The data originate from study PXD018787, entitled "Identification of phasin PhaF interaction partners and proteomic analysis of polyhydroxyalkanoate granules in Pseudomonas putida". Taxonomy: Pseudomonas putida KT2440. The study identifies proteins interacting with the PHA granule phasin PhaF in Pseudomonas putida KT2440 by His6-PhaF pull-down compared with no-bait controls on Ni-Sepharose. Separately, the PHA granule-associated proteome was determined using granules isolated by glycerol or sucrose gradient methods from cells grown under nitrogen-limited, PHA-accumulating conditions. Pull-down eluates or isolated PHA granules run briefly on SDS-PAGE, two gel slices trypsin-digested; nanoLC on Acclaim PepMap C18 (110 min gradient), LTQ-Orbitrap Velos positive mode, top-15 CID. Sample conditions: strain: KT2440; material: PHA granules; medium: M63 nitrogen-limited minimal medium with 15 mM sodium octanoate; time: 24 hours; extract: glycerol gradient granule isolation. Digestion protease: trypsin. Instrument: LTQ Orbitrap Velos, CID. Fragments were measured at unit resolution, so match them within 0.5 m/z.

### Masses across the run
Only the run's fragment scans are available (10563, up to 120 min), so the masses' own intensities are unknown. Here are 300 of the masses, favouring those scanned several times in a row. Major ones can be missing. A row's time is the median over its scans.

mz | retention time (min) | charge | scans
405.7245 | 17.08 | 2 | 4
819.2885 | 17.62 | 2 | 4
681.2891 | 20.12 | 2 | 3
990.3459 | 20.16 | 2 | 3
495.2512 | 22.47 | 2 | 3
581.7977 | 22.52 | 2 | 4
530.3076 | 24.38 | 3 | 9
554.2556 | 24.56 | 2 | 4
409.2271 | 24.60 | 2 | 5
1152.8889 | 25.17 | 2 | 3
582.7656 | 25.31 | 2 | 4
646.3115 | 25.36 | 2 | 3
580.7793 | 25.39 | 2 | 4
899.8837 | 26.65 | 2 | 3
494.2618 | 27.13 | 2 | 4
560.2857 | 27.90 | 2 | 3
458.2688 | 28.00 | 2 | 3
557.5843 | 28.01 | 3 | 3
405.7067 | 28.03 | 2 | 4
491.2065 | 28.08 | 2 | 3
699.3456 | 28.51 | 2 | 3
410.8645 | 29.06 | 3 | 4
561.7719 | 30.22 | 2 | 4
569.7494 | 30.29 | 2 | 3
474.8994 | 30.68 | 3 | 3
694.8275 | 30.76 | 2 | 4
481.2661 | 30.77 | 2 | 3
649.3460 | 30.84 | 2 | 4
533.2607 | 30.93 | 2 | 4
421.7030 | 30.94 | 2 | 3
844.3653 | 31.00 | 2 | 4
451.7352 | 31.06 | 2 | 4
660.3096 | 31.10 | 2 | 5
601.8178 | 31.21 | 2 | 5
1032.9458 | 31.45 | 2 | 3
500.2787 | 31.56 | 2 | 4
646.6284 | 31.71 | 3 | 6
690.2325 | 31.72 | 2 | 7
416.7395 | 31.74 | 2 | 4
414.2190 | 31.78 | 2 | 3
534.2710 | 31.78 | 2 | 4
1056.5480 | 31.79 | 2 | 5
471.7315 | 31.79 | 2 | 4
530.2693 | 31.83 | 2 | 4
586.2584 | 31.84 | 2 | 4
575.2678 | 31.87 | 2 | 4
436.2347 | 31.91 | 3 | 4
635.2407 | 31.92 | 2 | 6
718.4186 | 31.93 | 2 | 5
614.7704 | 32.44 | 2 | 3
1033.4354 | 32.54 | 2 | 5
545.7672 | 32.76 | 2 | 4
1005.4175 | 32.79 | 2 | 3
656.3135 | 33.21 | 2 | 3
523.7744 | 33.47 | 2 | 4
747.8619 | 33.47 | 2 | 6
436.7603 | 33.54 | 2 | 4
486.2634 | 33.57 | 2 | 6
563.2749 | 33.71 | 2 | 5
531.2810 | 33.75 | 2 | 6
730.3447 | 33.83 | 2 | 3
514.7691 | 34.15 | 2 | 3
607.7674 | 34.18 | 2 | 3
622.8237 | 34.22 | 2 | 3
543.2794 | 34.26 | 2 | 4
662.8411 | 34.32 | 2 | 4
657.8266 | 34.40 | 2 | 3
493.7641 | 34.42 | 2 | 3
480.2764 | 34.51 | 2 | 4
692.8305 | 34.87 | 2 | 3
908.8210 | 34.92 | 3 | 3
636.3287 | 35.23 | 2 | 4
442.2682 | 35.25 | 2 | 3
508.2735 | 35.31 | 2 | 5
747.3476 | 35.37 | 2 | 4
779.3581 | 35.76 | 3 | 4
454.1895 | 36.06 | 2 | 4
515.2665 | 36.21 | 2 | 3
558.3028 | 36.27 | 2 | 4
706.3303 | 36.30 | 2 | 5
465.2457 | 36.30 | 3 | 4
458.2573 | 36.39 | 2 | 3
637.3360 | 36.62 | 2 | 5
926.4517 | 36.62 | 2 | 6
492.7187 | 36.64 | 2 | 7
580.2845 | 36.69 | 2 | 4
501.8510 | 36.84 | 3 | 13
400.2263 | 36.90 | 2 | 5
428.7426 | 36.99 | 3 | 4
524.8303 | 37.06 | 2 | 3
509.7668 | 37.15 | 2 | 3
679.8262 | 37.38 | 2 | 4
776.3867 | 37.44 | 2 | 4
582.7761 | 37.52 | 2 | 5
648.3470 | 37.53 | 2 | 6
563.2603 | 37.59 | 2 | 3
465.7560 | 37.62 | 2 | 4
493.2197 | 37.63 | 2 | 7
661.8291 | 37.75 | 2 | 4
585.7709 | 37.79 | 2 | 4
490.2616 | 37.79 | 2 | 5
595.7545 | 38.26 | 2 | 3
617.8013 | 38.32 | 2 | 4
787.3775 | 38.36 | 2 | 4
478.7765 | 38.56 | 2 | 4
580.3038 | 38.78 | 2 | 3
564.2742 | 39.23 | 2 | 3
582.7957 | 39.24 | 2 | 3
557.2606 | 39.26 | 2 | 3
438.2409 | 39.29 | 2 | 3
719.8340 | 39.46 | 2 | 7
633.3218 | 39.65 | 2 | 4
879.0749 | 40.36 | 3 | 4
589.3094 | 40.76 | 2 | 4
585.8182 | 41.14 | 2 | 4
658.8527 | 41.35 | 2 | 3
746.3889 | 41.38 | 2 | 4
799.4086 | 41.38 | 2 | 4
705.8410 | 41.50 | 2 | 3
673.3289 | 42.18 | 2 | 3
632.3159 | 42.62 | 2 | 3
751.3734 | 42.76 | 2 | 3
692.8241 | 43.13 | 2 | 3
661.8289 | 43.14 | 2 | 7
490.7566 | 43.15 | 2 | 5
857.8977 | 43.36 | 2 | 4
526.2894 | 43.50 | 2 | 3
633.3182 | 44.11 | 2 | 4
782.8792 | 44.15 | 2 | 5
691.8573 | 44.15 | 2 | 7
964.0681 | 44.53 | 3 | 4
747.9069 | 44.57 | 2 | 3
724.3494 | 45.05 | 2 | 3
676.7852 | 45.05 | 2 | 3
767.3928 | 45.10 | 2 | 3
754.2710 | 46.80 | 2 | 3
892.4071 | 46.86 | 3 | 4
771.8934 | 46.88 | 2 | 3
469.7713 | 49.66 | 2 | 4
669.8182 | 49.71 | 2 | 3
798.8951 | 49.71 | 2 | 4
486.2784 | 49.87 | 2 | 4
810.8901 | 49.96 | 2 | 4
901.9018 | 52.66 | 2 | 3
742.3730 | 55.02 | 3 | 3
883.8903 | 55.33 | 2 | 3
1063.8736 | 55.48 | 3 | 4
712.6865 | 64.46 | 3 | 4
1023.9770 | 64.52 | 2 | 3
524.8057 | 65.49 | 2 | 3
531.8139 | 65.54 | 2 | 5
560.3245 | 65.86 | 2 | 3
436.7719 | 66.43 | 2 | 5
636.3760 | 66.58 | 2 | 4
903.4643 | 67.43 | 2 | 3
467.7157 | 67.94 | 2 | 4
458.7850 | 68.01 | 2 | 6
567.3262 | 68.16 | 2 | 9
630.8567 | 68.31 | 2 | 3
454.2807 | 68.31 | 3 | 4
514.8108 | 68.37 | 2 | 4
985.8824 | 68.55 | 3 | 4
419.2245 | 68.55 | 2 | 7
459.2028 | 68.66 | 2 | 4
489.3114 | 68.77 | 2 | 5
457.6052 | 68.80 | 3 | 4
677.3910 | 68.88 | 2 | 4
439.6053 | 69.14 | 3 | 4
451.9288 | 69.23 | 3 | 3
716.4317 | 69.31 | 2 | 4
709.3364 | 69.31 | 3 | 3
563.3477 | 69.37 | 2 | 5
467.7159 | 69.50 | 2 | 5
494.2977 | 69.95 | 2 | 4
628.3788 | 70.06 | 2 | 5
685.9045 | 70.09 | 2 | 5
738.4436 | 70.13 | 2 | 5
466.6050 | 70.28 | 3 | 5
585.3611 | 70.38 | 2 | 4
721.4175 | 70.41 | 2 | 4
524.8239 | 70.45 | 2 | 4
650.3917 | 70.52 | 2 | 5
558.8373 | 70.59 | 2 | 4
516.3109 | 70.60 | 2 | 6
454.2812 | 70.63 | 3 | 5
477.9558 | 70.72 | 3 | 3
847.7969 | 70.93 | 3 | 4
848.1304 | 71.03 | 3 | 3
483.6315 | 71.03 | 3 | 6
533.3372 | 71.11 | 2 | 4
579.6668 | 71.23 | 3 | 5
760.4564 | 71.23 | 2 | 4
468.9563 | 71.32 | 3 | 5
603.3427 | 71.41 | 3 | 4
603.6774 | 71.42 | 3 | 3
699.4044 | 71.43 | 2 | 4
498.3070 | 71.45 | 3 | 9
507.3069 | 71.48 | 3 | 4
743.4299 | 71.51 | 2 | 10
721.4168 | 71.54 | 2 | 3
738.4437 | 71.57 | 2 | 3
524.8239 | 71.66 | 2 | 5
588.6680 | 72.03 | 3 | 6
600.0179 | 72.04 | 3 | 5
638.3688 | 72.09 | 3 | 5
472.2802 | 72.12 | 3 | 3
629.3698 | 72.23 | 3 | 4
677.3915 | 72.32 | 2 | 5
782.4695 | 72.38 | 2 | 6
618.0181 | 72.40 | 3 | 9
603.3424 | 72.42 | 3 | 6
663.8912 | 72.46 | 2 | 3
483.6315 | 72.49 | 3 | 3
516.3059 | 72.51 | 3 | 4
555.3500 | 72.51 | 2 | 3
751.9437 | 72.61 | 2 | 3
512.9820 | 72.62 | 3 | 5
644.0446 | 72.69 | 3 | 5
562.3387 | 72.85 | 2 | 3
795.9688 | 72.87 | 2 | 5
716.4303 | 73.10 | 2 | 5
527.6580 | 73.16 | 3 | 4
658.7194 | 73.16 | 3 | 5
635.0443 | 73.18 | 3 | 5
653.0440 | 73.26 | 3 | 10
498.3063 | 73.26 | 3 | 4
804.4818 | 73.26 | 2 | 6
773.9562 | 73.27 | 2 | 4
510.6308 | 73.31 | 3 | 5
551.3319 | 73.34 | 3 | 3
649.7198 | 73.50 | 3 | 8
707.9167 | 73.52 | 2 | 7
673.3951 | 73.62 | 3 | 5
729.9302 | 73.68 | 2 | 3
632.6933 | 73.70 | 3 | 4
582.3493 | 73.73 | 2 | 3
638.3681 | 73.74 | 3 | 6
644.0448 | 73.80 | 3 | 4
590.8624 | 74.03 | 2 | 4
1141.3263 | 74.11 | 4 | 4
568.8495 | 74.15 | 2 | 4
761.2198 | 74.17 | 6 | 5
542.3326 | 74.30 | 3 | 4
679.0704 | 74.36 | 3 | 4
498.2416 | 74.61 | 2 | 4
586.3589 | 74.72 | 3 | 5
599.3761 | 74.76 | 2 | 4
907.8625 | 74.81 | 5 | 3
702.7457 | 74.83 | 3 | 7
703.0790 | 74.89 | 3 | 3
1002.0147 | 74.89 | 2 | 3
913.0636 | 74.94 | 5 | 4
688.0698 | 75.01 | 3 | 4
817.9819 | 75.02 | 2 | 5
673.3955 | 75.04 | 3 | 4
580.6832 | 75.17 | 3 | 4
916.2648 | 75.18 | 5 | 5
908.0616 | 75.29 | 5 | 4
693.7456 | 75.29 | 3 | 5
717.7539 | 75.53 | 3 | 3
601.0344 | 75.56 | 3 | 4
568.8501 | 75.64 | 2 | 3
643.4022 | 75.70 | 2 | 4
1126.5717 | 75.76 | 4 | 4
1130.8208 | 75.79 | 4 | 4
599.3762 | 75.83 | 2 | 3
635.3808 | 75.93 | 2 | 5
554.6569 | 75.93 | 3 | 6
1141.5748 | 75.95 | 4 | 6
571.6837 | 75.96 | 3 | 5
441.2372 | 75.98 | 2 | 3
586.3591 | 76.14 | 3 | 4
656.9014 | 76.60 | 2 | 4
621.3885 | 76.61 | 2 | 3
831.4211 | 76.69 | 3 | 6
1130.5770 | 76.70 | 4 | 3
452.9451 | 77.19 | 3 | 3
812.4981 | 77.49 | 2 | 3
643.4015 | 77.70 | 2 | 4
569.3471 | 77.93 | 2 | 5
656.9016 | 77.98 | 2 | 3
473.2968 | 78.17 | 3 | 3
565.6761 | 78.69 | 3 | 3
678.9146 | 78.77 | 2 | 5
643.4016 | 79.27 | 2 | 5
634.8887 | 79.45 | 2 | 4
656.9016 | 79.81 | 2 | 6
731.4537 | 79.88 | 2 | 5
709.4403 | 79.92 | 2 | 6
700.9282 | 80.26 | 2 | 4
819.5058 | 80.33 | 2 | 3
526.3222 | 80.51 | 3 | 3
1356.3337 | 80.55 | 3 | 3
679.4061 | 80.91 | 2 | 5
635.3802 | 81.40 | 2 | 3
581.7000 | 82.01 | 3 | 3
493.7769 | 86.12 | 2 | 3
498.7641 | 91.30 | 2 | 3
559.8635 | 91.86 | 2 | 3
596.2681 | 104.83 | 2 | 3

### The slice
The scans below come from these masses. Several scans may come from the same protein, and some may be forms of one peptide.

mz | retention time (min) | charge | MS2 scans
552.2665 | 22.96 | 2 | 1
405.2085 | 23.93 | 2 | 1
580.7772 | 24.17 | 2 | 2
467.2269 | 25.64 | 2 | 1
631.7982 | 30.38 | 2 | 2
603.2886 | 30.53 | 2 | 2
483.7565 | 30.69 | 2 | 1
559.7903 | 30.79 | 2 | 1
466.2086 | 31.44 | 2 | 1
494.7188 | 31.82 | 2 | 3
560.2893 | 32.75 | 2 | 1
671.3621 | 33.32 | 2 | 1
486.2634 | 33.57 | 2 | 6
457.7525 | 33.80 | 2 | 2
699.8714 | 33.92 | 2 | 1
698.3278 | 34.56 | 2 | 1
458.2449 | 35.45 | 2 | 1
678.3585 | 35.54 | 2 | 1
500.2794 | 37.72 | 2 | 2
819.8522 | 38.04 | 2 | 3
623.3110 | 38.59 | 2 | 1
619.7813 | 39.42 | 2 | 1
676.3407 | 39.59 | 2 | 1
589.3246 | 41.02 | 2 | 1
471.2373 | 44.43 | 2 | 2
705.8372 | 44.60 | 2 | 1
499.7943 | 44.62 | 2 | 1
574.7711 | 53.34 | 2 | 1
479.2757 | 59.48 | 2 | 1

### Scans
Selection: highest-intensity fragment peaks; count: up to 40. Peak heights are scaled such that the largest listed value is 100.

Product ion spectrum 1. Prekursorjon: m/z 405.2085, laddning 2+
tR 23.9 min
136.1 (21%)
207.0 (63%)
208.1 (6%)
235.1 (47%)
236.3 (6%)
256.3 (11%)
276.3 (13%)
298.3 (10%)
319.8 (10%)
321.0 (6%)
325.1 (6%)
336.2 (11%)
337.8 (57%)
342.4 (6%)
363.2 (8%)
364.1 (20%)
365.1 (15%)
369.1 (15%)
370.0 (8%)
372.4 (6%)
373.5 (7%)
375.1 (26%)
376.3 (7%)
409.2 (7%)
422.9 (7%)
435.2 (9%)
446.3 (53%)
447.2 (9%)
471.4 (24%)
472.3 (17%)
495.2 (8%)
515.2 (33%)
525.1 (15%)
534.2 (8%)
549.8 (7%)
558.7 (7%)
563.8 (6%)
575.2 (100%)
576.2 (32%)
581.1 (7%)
Fragment ions:
imm. Y: 136.1
a_2: 207.0
b_2: 235.1
y_2: 276.3
a_3: 336.2
b_3: 364.1
y_3: 375.1
y_3+i: 376.3
b_4: 435.2
y_4: 446.3
y_4+i: 447.2
b_5: 534.2
y_5: 575.2
y_5+i: 576.2
Assignment: AYEAVTR, confident

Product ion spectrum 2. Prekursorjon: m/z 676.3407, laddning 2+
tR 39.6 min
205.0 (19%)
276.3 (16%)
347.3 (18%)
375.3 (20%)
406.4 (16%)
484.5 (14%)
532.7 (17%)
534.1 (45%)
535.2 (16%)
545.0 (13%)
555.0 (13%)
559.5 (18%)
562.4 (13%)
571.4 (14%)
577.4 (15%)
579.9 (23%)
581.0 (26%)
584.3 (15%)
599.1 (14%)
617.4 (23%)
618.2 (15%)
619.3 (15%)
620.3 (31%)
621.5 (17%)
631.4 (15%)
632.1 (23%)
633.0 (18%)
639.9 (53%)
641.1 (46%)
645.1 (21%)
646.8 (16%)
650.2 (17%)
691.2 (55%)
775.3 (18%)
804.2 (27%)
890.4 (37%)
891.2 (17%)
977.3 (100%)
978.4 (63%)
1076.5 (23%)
Fragment ions:
b_2: 205.0
y_5: 534.1
y_5+i: 535.2
y_7: 775.3
y_8: 890.4
y_8+i: 891.2
y_9: 977.3
y_9+i: 978.4
y_10: 1076.5
Assignment: FGAVSDQLQATSK, confident

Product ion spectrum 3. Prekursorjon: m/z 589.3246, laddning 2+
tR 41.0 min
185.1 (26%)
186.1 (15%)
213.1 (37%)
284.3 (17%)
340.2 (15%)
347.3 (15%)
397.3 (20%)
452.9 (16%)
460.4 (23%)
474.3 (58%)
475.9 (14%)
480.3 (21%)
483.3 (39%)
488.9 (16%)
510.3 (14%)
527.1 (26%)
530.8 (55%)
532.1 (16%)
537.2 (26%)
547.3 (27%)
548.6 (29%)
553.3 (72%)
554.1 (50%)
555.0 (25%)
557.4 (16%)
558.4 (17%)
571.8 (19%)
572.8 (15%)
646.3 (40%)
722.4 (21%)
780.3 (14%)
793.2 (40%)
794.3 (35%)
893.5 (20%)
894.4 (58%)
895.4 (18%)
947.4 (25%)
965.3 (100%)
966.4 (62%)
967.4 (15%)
Fragment ions:
a_2: 185.1
b_2: 213.1
b_3: 284.3
y_3: 347.3
y_7(2+): 397.3
y_4: 460.4
y_9(2+): 483.3
y_6: 646.3
y_7: 793.2
y_8: 894.4
y_8+i: 895.4
y_9-18: 947.4
y_9: 965.3
y_9+i: 966.4
Assignment: VLATM(+15.99)GELLSK, confident

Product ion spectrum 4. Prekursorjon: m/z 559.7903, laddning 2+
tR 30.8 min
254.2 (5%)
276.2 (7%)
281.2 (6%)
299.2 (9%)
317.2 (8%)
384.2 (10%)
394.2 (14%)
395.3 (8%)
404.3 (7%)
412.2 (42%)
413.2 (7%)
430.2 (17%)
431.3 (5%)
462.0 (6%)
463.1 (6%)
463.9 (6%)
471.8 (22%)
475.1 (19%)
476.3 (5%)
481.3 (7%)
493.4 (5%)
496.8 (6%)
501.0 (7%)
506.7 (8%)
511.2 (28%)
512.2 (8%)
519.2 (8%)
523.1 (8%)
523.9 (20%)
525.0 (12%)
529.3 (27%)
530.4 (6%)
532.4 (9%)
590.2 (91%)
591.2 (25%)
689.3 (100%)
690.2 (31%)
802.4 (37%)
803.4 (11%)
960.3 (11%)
Fragment ions:
y_2: 276.2
b_4-18: 299.2
b_4: 317.2
y_3: 404.3
b_5-18: 412.2
b_5-18+i: 413.2
b_5: 430.2
b_5+i: 431.3
y_9-18(2+): 471.8
y_4: 475.1
y_4+i: 476.3
b_6-18: 511.2
b_6-18+i: 512.2
b_6: 529.3
b_6+i: 530.4
y_5: 590.2
y_5+i: 591.2
y_6: 689.3
y_6+i: 690.2
y_7: 802.4
y_7+i: 803.4
y_9: 960.3
Assignment: SAGTLVDAQTR, confident

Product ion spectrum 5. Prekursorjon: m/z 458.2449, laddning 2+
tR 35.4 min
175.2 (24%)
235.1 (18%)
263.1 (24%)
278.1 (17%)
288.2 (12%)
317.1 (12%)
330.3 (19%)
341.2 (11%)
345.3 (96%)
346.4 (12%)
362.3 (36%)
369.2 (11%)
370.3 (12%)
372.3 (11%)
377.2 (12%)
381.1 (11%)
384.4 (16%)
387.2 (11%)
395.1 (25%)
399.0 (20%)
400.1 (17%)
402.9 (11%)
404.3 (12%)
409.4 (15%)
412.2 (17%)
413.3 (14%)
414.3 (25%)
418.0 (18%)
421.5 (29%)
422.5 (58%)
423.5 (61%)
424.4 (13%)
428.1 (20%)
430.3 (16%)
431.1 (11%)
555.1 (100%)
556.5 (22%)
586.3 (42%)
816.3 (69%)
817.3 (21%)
Fragment ions:
y_1: 175.2
y_2: 288.2
b_3: 330.3
y_3: 345.3
y_5: 586.3
y_7: 816.3
y_7+i: 817.3
Assignment: VN(+0.98)DQIGLR, confident

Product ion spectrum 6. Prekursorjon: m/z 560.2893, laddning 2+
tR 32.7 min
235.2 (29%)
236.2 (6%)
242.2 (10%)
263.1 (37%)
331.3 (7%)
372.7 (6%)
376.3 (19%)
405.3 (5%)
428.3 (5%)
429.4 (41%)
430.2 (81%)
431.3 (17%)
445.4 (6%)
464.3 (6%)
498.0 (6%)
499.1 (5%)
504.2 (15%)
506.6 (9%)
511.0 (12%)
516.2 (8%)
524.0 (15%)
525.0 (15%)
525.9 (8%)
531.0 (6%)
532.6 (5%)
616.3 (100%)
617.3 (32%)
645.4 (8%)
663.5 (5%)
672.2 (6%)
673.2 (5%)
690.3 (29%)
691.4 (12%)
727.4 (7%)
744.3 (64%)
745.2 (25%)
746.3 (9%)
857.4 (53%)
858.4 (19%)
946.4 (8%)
Fragment ions:
a_2: 235.2
b_2: 263.1
y_7(2+): 372.7
b_3: 376.3
y_8(2+): 429.4
y_4: 430.2
y_4+i: 431.3
b_4: 504.2
y_9(2+): 511.0
y_6: 616.3
y_6+i: 617.3
b_6-18: 672.2
b_6: 690.3
b_6+i: 691.4
y_7-17: 727.4
y_7: 744.3
y_7+i: 745.2
y_8: 857.4
y_8+i: 858.4
Assignment: VYIQGEPSAR, confident

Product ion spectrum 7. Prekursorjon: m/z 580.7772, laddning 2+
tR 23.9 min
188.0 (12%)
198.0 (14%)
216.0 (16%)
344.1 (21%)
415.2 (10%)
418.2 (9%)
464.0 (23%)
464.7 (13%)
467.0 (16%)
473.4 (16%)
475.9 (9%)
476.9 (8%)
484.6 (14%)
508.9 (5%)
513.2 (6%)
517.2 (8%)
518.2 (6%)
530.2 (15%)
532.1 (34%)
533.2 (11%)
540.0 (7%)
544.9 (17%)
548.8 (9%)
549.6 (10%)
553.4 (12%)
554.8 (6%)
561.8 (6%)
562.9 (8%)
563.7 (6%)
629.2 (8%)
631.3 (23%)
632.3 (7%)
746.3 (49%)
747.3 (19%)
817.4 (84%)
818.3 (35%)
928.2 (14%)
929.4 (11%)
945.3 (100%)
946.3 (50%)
Fragment ions:
a_2: 188.0
b_2-18: 198.0
b_2: 216.0
b_3: 344.1
b_4: 415.2
y_4: 418.2
y_9(2+): 473.4
y_10(2+): 508.9
b_5-17: 513.2
b_5: 530.2
y_5: 532.1
y_5+i: 533.2
b_6: 629.2
y_6: 631.3
y_6+i: 632.3
y_7: 746.3
y_7+i: 747.3
y_8: 817.4
y_8+i: 818.3
y_9: 945.3
y_9+i: 946.3
Assignment: (+57.02)-SAQADVNAAEK, likely

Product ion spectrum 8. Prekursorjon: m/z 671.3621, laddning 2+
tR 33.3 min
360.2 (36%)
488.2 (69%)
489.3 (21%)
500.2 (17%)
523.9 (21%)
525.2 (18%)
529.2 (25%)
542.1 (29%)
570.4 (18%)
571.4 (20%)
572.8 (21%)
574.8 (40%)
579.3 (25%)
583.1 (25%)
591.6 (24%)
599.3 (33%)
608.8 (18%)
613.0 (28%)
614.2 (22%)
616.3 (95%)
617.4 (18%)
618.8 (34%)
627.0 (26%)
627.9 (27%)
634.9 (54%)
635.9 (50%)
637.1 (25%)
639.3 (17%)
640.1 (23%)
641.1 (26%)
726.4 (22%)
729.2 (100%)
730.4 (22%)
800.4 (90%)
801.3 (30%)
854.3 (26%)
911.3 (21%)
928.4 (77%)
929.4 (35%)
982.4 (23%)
Fragment ions:
y_4: 360.2
y_5: 488.2
y_5+i: 489.3
y_10(2+): 500.2
b_6-17: 525.2
b_6: 542.1
y_12(2+): 579.3
y_6: 616.3
y_6+i: 617.4
b_8: 726.4
y_7: 729.2
y_8: 800.4
y_8+i: 801.3
b_9: 854.3
y_9-17: 911.3
y_9: 928.4
y_9+i: 929.4
b_10: 982.4
Assignment: LAASAQALQQGGAR, confident

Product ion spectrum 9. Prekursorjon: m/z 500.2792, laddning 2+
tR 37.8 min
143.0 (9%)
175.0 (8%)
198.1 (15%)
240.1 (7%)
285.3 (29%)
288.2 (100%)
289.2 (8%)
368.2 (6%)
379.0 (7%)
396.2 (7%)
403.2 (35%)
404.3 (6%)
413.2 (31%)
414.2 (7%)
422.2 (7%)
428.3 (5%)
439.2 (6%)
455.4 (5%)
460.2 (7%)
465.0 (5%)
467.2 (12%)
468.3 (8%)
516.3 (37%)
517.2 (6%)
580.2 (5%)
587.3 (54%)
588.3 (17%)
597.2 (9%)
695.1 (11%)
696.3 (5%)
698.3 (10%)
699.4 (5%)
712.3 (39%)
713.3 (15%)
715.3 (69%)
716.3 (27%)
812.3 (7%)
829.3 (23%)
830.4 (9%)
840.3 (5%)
Fragment ions:
a_1: 143.0
y_1: 175.0
y_5-18(2+) or b_2: 285.3
y_2: 288.2
b_3-17: 396.2
y_3: 403.2
y_3+i: 404.3
b_3: 413.2
b_3+i: 414.2
b_4-17: 467.2
y_4: 516.3
y_4+i: 517.2
b_5-17: 580.2
y_5: 587.3
y_5+i: 588.3
b_5: 597.2
y_6-17: 698.3
y_6-17+i: 699.4
b_6: 712.3
b_6+i: 713.3
y_6: 715.3
y_6+i: 716.3
y_7-17: 812.3
y_7: 829.3
y_7+i: 830.4
Assignment: (+57.02)-INQALDIR, likely

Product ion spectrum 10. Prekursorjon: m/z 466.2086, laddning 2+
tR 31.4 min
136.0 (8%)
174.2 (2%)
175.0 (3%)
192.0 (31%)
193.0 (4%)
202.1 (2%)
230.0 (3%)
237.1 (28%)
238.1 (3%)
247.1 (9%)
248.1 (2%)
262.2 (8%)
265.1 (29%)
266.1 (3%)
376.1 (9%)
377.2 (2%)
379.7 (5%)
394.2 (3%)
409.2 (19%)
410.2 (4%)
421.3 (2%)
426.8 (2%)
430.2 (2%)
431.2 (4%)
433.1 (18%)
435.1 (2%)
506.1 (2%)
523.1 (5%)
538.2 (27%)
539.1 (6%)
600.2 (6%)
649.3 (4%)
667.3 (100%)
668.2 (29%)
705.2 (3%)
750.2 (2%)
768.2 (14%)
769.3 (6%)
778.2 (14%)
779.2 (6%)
Fragment ions:
y_1: 175.0
a_2: 237.1
b_2-18: 247.1
y_2: 262.2
b_2: 265.1
b_3-18: 376.1
b_3-18+i: 377.2
b_3: 394.2
y_3: 409.2
y_3+i: 410.2
b_4: 523.1
y_4: 538.2
y_4+i: 539.1
y_5-18: 649.3
y_5: 667.3
y_5+i: 668.2
y_6: 768.2
y_6+i: 769.3
Assignment: YTEEFSR, confident

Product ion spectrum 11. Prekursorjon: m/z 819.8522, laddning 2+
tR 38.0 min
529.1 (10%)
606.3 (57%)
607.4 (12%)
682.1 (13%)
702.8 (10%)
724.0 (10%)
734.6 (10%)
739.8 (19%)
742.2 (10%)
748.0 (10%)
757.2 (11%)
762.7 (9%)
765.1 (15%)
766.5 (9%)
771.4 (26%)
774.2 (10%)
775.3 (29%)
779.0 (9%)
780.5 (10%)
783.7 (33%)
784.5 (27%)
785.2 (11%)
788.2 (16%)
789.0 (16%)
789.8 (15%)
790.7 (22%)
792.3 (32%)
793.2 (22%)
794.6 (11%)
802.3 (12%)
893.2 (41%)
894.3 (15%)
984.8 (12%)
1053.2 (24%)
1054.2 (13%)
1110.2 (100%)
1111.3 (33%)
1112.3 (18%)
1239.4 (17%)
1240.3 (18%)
Fragment ions:
b_5: 529.1
y_6: 606.3
y_6+i: 607.4
y_7-18: 774.2
y_7-17: 775.3
y_7: 792.3
y_8: 893.2
y_8+i: 894.3
y_9: 1053.2
y_9+i: 1054.2
y_10: 1110.2
y_10+i: 1111.3
y_11: 1239.4
Assignment: VGDQEGC(+57.02)TWSESGVK, confident

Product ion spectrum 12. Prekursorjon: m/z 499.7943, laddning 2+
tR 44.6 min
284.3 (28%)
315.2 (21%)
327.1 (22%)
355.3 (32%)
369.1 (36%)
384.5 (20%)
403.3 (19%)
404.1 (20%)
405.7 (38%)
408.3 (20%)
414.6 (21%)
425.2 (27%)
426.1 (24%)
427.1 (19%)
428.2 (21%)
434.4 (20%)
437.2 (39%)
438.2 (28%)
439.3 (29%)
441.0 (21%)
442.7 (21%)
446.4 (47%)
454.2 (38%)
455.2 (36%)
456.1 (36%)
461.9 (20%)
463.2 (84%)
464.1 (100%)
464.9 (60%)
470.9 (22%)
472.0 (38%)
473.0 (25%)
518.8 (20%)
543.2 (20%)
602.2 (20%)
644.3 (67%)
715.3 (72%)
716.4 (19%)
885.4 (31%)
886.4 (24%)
Fragment ions:
b_3: 284.3
y_3: 315.2
a_4: 327.1
b_4: 355.3
y_8(2+): 414.6
b_5: 456.1
y_5: 543.2
y_6: 644.3
y_7: 715.3
y_7+i: 716.4
y_9: 885.4
Assignment: IGIATLDAPK, confident

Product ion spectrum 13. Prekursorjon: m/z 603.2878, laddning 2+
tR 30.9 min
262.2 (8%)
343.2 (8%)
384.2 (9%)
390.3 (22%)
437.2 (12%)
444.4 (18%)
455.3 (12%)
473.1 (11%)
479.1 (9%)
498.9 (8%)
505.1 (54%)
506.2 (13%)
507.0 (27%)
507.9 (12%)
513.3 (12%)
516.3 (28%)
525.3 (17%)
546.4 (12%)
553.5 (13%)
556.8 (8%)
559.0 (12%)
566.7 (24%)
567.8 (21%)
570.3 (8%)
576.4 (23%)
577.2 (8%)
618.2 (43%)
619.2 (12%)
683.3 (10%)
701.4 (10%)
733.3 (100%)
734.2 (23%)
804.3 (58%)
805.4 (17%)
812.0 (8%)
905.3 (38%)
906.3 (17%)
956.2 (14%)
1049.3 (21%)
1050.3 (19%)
Fragment ions:
y_2: 262.2
b_6: 473.1
y_4: 505.1
y_4+i: 506.2
y_10(2+): 525.3
y_5: 618.2
y_5+i: 619.2
b_8-18: 683.3
b_8: 701.4
y_6: 733.3
y_6+i: 734.2
y_7: 804.3
y_7+i: 805.4
y_8: 905.3
y_8+i: 906.3
Assignment: GVGSTADLDQSR, confident

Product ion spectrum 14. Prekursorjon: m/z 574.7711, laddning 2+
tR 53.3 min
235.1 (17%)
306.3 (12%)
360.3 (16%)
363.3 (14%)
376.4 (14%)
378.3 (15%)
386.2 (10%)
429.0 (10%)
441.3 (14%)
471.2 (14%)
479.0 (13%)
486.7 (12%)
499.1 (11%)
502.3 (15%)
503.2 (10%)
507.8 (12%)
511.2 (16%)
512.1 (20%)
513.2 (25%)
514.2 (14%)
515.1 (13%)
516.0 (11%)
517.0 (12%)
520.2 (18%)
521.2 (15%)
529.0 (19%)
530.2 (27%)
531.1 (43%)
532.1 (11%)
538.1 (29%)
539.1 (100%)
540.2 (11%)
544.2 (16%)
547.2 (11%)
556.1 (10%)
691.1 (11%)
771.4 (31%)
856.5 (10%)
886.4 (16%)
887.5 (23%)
Fragment ions:
a_2: 235.1
b_3: 378.3
y_7(2+): 386.2
y_7: 771.4
y_8: 886.4
b_8: 887.5
Assignment: DFDPALLDDK, probable

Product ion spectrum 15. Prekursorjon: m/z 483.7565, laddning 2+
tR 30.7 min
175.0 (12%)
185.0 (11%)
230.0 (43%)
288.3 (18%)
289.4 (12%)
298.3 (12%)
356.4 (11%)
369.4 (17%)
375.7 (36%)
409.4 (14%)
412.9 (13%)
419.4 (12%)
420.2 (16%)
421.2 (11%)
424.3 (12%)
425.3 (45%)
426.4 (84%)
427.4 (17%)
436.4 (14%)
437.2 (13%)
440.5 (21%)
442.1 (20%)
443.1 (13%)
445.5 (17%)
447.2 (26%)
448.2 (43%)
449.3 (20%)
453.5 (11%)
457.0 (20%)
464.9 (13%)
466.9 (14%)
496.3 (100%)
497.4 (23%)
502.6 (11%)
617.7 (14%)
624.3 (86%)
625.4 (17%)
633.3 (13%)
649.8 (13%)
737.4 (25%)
Fragment ions:
y_1: 175.0
b_2: 230.0
y_2: 288.3
y_6(2+): 369.4
y_3: 425.3
y_7(2+): 426.4
y_4: 496.3
y_4+i: 497.4
y_5: 624.3
y_5+i: 625.4
y_6: 737.4
Assignment: N(+0.98)NLQAHLR, likely or NN(+0.98)LQAHLR, unlikely
Positional isomers that this scan does not fully resolve.

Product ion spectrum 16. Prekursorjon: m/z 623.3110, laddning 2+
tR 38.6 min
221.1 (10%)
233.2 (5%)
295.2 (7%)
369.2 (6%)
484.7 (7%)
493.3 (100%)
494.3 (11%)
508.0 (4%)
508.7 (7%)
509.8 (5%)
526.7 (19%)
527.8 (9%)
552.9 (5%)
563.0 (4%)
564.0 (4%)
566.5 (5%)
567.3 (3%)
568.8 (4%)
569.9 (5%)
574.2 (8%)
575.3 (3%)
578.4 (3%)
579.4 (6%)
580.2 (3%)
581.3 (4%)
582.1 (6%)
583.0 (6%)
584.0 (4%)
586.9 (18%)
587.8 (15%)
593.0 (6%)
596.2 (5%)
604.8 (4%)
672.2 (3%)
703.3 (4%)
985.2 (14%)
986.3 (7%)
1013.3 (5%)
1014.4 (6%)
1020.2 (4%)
Fragment ions:
a_2: 233.2
y_10(2+): 493.3
y_6: 574.2
y_6+i: 575.3
b_6: 672.2
y_7: 703.3
y_10: 985.2
y_10+i: 986.3
Assignment: FLPNAEGGVGER, probable

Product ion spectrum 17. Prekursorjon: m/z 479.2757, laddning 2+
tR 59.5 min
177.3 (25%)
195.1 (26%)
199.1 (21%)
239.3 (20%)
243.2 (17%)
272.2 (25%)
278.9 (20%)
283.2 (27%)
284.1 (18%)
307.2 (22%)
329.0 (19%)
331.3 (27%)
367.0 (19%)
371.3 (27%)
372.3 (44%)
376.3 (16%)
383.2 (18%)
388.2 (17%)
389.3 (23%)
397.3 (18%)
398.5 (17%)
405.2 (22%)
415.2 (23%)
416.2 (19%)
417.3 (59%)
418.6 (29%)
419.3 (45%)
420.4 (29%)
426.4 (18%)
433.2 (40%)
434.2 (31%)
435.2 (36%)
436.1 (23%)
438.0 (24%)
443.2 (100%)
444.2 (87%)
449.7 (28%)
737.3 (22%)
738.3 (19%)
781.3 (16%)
Fragment ions: -
Assignment: no reliable match

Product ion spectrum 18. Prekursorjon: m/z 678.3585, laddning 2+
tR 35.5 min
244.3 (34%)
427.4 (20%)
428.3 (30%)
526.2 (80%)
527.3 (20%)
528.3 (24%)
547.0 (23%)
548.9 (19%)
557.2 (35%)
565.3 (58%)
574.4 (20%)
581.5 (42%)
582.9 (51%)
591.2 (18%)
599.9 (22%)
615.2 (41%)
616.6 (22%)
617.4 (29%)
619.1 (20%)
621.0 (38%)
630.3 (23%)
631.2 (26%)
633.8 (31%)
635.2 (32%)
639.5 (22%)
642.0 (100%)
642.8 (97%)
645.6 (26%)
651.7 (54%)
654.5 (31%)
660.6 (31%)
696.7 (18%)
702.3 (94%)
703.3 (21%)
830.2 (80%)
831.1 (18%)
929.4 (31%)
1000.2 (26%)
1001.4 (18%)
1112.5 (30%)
Fragment ions:
y_2: 244.3
b_4: 427.4
b_5: 526.2
b_5+i: 527.3
y_10(2+): 565.3
y_5: 615.2
b_6: 654.5
y_6: 702.3
y_6+i: 703.3
y_7: 830.2
y_7+i: 831.1
y_8: 929.4
y_9: 1000.2
y_9+i: 1001.4
b_10: 1112.5
Assignment: LLEAVQSQDQPK, confident

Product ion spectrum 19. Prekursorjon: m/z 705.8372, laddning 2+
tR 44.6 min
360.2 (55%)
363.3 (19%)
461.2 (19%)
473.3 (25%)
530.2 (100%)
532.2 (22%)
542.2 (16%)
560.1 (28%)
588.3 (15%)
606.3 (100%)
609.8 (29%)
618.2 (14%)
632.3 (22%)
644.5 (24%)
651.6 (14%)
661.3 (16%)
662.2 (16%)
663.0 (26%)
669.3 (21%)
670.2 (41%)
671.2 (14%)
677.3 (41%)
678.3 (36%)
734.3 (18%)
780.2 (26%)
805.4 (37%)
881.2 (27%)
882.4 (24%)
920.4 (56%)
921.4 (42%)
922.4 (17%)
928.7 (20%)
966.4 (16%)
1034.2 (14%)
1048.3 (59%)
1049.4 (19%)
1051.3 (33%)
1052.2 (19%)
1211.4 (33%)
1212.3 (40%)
Fragment ions:
y_3: 360.2
b_3: 363.3
y_4: 473.3
y_5: 530.2
b_5-18: 588.3
b_5 or y_10(2+): 606.3
y_6: 677.3
b_6: 734.3
y_7: 805.4
b_7: 881.2
y_8: 920.4
y_8+i: 921.4
y_9: 1048.3
y_9+i: 1049.4
b_9: 1051.3
b_9+i: 1052.2
y_10: 1211.4
Assignment: (+57.02)-AAYQDQFGLGQR, likely

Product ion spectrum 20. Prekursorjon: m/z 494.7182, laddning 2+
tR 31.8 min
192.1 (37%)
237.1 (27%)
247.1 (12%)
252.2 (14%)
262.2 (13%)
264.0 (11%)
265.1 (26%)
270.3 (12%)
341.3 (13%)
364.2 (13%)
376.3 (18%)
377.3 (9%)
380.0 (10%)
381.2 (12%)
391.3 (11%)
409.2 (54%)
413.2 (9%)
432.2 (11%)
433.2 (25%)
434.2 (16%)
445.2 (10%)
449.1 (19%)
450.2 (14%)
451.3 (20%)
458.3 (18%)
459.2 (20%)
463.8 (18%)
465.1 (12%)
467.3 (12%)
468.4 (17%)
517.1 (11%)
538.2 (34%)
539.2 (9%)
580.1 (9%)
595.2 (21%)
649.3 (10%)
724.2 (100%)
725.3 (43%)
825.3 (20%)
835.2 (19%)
Against scan 10, the neutral mass is about 57.02 Da heavier. Recurring here: that scan's b_2, y_2, y_3 and y_4. Moved by the same mass: that scan's b_3 to 451.3, b_4 to 580.1, y_5 to 724.2, y_6 to 825.3.
Fragment ions:
a_2: 237.1
b_2-18: 247.1
y_2: 262.2
b_2: 265.1
y_3: 409.2
y_6(2+): 413.2
b_3-18: 433.2
b_3: 451.3
y_4: 538.2
y_4+i: 539.2
b_4: 580.1
y_5: 724.2
y_5+i: 725.3
y_6: 825.3
Assignment: YTE(+57.02)EFSR, possible or YTEE(+57.02)FSR, unlikely
Positional isomers that this scan does not fully resolve.

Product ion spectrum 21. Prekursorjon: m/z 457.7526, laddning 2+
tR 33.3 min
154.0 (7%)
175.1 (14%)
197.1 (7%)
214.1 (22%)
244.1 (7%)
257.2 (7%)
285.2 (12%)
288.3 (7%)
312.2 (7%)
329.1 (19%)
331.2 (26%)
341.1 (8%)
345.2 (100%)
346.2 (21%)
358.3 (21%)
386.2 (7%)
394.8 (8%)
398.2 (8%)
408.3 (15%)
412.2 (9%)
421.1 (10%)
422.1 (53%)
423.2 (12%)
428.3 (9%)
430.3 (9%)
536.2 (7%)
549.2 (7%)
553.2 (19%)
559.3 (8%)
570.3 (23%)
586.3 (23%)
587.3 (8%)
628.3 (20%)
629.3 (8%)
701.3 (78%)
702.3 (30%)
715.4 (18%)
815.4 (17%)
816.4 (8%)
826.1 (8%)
Compared with scan 5, the neutral mass is about 0.98 Da lighter. The peaks in common include that scan's y_1, y_2, y_3 and y_5.
Fragment ions:
y_1: 175.1
b_2-17: 197.1
b_2: 214.1
y_2: 288.3
b_3-17: 312.2
b_3: 329.1
y_3: 345.2
y_7(2+): 408.3
b_5-17: 553.2
b_5: 570.3
y_5: 586.3
y_5+i: 587.3
y_6: 701.3
y_6+i: 702.3
y_7: 815.4
y_7+i: 816.4
Assignment: VNDQIGLR, confident

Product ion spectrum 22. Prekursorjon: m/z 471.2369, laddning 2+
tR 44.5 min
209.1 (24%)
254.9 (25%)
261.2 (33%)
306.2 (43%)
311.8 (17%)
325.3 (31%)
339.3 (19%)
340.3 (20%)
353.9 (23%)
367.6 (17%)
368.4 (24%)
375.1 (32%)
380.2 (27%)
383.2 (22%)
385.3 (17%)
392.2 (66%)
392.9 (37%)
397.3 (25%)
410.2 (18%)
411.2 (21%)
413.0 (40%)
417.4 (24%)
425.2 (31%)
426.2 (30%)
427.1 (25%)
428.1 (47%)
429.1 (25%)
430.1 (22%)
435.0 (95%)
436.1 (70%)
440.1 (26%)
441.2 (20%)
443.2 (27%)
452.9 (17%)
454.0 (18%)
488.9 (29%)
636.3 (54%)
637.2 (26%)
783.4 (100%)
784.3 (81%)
Fragment ions:
b_3: 306.2
y_6(2+): 392.2
y_7(2+): 428.1
y_5: 636.3
y_5+i: 637.2
y_6: 783.4
Assignment: SAFFDQVK, probable

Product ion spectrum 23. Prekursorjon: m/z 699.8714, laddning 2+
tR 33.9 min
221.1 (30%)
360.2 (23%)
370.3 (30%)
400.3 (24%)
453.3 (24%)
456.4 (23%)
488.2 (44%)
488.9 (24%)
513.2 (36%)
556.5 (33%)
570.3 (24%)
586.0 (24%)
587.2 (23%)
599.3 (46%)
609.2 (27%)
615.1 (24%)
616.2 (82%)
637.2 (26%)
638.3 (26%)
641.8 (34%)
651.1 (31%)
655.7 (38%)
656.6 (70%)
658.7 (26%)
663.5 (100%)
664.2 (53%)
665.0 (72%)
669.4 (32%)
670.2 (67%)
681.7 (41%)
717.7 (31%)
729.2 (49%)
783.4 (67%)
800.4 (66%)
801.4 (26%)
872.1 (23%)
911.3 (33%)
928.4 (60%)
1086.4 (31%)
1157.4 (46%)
Against scan 8, the neutral mass is about 57.02 Da heavier. Recurring here: scan 8's y_4, y_5, y_6, y_7, y_8 and y_9. Moved by the same mass: scan 8's b_6 to 599.3, b_8 to 783.4, b_9 to 911.3.
Fragment ions:
y_4: 360.2
b_4: 400.3
b_5-18: 453.3
y_5: 488.2
y_12-18(2+): 570.3
b_6: 599.3
y_13(2+): 615.1
y_6: 616.2
b_7: 670.2
y_7: 729.2
b_8: 783.4
y_8: 800.4
y_8+i: 801.4
b_9: 911.3
y_9: 928.4
y_11: 1086.4
y_12: 1157.4
Assignment: (+57.02)-LAASAQALQQGGAR, probable

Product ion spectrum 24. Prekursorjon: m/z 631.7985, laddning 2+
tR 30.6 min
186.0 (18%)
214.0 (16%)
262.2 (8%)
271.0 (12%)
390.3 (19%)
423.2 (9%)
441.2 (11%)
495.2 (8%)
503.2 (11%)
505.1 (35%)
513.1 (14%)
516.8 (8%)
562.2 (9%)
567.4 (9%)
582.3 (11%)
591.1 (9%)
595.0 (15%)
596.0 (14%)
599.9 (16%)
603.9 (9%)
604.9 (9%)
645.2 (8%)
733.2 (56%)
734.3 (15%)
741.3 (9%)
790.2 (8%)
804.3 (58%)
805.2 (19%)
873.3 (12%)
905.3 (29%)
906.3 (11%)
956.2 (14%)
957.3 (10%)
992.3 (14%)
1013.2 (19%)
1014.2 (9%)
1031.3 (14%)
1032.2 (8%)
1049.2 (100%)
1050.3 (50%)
Compared with scan 13, this peptide measures about 57.02 Da heavier. Recurring here: scan 13's y_2, y_4, y_6, y_7 and y_8.
Fragment ions:
a_2: 186.0
b_2: 214.0
y_2: 262.2
b_3: 271.0
b_5-18: 441.2
y_4: 505.1
b_7: 645.2
y_6: 733.2
y_6+i: 734.3
y_7: 804.3
y_7+i: 805.2
b_9: 873.3
y_8: 905.3
y_8+i: 906.3
y_9: 992.3
y_10: 1049.2
y_10+i: 1050.3
Assignment: (+57.02)-GVGSTADLDQSR, likely

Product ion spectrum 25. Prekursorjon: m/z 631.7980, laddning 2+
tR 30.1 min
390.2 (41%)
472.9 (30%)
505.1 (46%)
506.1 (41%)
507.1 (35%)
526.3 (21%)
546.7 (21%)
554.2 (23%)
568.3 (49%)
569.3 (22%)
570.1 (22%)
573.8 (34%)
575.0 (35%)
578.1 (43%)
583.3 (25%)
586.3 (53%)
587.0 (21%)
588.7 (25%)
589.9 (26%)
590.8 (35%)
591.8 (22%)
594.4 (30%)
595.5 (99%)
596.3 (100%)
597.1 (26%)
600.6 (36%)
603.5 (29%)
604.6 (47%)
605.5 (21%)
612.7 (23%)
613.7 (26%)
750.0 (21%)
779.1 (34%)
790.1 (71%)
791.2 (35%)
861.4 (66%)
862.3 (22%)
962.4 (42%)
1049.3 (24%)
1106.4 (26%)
Against scan 13, the neutral mass is about 57.02 Da heavier. The peaks in common include scan 13's y_4. Shifted by that mass: that scan's y_6 to 790.1, y_7 to 861.4, y_8 to 962.4.
Fragment ions:
y_3: 390.2
b_6 or y_8-18(2+): 472.9
y_4: 505.1
y_11-18(2+): 594.4
y_11(2+): 603.5
y_6: 790.1
y_6+i: 791.2
y_7: 861.4
y_7+i: 862.3
y_8: 962.4
y_9: 1049.3
y_10: 1106.4
Assignment: GVGSTAD(+57.02)LDQSR, possible or GVGSTADLD(+57.02)QSR, unlikely
Positional isomers that this scan does not fully resolve.

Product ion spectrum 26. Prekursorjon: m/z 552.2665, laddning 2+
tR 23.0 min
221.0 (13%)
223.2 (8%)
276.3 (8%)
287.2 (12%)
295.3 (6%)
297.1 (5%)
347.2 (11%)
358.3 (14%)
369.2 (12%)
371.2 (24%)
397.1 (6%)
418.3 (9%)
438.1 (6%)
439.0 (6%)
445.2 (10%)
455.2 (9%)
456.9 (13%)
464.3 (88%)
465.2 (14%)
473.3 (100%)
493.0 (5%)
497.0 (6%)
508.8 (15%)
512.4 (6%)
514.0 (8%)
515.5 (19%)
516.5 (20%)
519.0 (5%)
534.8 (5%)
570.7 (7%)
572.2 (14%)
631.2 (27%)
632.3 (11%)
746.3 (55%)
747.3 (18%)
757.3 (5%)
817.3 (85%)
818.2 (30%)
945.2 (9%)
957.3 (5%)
Fragment ions:
y_2: 276.3
b_3: 287.2
y_3: 347.2
b_4: 358.3
y_4: 418.3
b_5-18: 455.2
y_9-18(2+): 464.3
b_5 or y_9(2+): 473.3
y_10(2+): 508.8
b_6: 572.2
y_6: 631.2
y_6+i: 632.3
y_7: 746.3
y_7+i: 747.3
b_8: 757.3
y_8: 817.3
y_8+i: 818.2
b_10: 957.3
Assignment: SAQADVNAAEK, confident

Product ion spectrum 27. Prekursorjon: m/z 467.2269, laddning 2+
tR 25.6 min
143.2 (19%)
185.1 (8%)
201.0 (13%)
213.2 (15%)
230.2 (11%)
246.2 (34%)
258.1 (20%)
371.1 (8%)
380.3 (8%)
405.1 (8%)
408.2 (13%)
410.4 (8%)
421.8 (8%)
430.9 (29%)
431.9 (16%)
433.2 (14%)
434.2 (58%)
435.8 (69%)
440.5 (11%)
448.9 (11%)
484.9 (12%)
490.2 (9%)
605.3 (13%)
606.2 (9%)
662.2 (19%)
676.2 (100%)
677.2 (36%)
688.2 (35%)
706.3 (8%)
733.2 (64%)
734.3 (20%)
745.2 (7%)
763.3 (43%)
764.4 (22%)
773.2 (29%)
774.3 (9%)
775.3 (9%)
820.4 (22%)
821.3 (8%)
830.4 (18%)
Fragment ions:
a_1: 143.2
a_2: 230.2
y_2: 246.2
b_2: 258.1
y_4: 490.2
y_5: 605.3
y_6: 676.2
y_6+i: 677.2
b_6: 688.2
y_7-18: 745.2
y_7: 763.3
y_7+i: 764.4
Assignment: (+57.02)-LSADEDVK, possible or LSAD(+57.02)EDVK, unlikely
Positional isomers that this scan does not fully resolve.

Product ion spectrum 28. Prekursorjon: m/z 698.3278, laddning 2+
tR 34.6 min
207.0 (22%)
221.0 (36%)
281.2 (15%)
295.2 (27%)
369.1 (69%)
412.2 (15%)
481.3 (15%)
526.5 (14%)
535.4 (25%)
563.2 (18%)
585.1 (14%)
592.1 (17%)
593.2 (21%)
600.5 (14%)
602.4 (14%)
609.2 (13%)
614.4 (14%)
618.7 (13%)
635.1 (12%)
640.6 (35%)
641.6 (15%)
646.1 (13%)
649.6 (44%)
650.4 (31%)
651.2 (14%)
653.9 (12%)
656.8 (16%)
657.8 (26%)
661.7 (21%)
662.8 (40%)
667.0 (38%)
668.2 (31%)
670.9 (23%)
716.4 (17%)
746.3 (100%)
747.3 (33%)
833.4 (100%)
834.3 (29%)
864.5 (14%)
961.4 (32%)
Fragment ions:
a_2: 207.0
y_8(2+): 481.3
a_5 or y_4-17: 535.4
b_5: 563.2
y_6: 746.3
y_7: 833.4
y_7+i: 834.3
y_8: 961.4
Assignment: YASLQSPPTM(+15.99)ER, probable

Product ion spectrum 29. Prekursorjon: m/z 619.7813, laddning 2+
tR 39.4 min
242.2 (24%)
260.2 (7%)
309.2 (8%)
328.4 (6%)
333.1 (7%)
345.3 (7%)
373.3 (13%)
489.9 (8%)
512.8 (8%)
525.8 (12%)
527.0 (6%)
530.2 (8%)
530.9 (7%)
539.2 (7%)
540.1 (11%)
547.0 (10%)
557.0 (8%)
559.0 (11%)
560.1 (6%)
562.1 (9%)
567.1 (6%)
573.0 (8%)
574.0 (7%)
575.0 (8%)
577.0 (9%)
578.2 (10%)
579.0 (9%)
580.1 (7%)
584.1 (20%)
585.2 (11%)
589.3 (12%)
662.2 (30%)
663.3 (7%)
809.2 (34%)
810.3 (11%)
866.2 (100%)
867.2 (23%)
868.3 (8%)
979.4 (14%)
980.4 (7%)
Fragment ions:
b_3-18: 242.2
b_3: 260.2
b_4: 373.3
y_9(2+): 525.8
y_4-17: 530.2
y_4: 547.0
y_10-18(2+): 567.1
b_6: 577.0
y_5: 662.2
y_5+i: 663.3
y_6: 809.2
y_6+i: 810.3
y_7: 866.2
y_7+i: 867.2
y_8: 979.4
y_8+i: 980.4
Assignment: STALGFDDQER, confident

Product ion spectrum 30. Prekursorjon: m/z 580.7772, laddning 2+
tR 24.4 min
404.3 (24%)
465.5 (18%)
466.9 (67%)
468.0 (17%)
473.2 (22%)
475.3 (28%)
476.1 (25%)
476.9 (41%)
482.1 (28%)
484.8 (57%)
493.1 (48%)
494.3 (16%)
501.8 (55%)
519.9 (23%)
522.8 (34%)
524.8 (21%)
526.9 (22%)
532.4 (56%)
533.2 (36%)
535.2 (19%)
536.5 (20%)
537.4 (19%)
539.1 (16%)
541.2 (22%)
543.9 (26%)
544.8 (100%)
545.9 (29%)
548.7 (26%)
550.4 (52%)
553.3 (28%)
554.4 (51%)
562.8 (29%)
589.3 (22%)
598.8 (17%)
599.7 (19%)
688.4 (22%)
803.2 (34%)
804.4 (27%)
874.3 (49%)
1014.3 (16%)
Compared with scan 26, this peptide measures about 57.02 Da heavier. Shifted by that mass: scan 26's y_3 to 404.3, y_4 to 475.3, y_6 to 688.4, y_7 to 803.2, y_8 to 874.3.
Fragment ions:
y_3: 404.3
b_5: 473.2
y_4: 475.3
y_9(2+): 501.8
y_5: 589.3
y_6: 688.4
y_7: 803.2
y_8: 874.3
Assignment: SAQADVNAAE(+57.02)K, likely

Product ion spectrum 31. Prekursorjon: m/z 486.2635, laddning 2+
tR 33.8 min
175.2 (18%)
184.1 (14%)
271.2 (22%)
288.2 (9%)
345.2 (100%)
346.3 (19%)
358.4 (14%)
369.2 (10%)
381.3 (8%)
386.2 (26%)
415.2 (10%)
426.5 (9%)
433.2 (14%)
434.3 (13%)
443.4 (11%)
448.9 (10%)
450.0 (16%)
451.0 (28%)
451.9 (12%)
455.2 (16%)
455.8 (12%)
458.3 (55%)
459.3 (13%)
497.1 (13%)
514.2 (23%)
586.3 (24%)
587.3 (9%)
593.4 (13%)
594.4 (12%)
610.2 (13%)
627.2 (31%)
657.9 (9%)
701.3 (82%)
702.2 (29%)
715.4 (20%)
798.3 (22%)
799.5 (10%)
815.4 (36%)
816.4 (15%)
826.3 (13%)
Against scan 21, this peptide measures about 57.02 Da heavier. Shared peaks include that scan's y_1, y_2, y_3, y_5, y_6 and y_7. Moved by the same mass: that scan's b_2 to 271.2, b_3 to 386.2, b_5 to 627.2.
Fragment ions:
y_1: 175.2
b_2: 271.2
y_2: 288.2
y_3: 345.2
b_3-17: 369.2
b_3: 386.2
y_4: 458.3
y_4+i: 459.3
b_4-17: 497.1
b_4: 514.2
y_5: 586.3
y_5+i: 587.3
b_5-17: 610.2
b_5: 627.2
y_6: 701.3
y_6+i: 702.2
y_7: 815.4
y_7+i: 816.4
Assignment: (+57.02)-VNDQIGLR, probable

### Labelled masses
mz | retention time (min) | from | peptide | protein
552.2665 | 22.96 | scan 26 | SAQADVNAAEK | tolC
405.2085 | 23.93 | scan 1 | AYEAVTR | Periplasmic chaperone PpiD (Q88KI6)
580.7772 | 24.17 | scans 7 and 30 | (+57.02)-SAQADVNAAEK (uncertain) | tolC, if the peptide is right
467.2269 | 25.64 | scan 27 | (+57.02)-LSADEDVK (uncertain) | tolC, if the peptide is right
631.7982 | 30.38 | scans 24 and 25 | (+57.02)-GVGSTADLDQSR (uncertain) | tolC, if the peptide is right
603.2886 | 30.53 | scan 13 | GVGSTADLDQSR | tolC
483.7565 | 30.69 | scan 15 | N(+0.98)NLQAHLR (site uncertain) | tolC
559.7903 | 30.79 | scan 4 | SAGTLVDAQTR | waaA
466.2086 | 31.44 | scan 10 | YTEEFSR | tolC
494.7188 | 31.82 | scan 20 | YTE(+57.02)EFSR (uncertain) | tolC, if the peptide is right
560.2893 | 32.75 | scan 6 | VYIQGEPSAR | ttgB
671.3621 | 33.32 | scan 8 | LAASAQALQQGGAR | estP
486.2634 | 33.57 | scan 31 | (+57.02)-VNDQIGLR | tolC
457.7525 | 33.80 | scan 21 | VNDQIGLR | tolC
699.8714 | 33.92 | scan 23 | (+57.02)-LAASAQALQQGGAR | estP
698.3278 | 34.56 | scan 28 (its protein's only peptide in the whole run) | YASLQSPPTM(+15.99)ER | Uncharacterized protein (Q88HB9) (rests on one peptide)
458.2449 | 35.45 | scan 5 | VN(+0.98)DQIGLR | tolC
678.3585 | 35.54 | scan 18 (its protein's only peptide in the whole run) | LLEAVQSQDQPK | Sulfate transporter (Q88N09) (rests on one peptide)
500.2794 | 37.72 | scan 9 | (+57.02)-INQALDIR (uncertain) | tolC, if the peptide is right
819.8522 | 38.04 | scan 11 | VGDQEGC(+57.02)TWSESGVK | 3-methylmercaptopropionyl-CoA dehydrogenase (Q88QW6)
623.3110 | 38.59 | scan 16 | FLPNAEGGVGER | 3-methylmercaptopropionyl-CoA dehydrogenase (Q88QW6)
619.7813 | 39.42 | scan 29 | STALGFDDQER | estP
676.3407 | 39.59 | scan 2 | FGAVSDQLQATSK | rpoD
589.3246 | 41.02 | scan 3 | VLATM(+15.99)GELLSK | tolC
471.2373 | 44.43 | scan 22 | SAFFDQVK | Periplasmic chaperone PpiD (Q88KI6)
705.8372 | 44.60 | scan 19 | (+57.02)-AAYQDQFGLGQR (uncertain) | tolC, if the peptide is right
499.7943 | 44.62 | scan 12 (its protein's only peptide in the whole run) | IGIATLDAPK | 3-hydroxyisobutyryl-CoA hydrolase (Q88N06) (rests on one peptide)
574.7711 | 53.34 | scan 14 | DFDPALLDDK | Periplasmic chaperone PpiD (Q88KI6)
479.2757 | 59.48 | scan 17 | unknown | -

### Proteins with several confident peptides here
- Scans 1, 14 and 22: 3 peptides of Periplasmic chaperone PpiD (PP_2304, Q88KI6). These scans cover residues 74-83, 237-244 and 529-535 of its 623 residues.
- Scans 3, 5, 10, 13, 15, 21, 26 and 31: 6 peptides of Agglutination protein (tolC, Q88EE6). These scans cover residues 158-173, 177-188, 253-263, 408-414 and 417-427 of its 452 residues. Scans 7, 9, 19, 20, 24, 25, 27 and 30 may belong here too.
- Scans 8, 23 and 29: 2 peptides of Esterase EstP (estP, Q88QS0). These scans cover residues 178-191 and 516-526 of its 629 residues.
- Scans 11 and 16: 2 peptides of 3-methylmercaptopropionyl-CoA dehydrogenase (PP_0368, Q88QW6). These scans cover residues 60-74 and 235-246 of its 601 residues.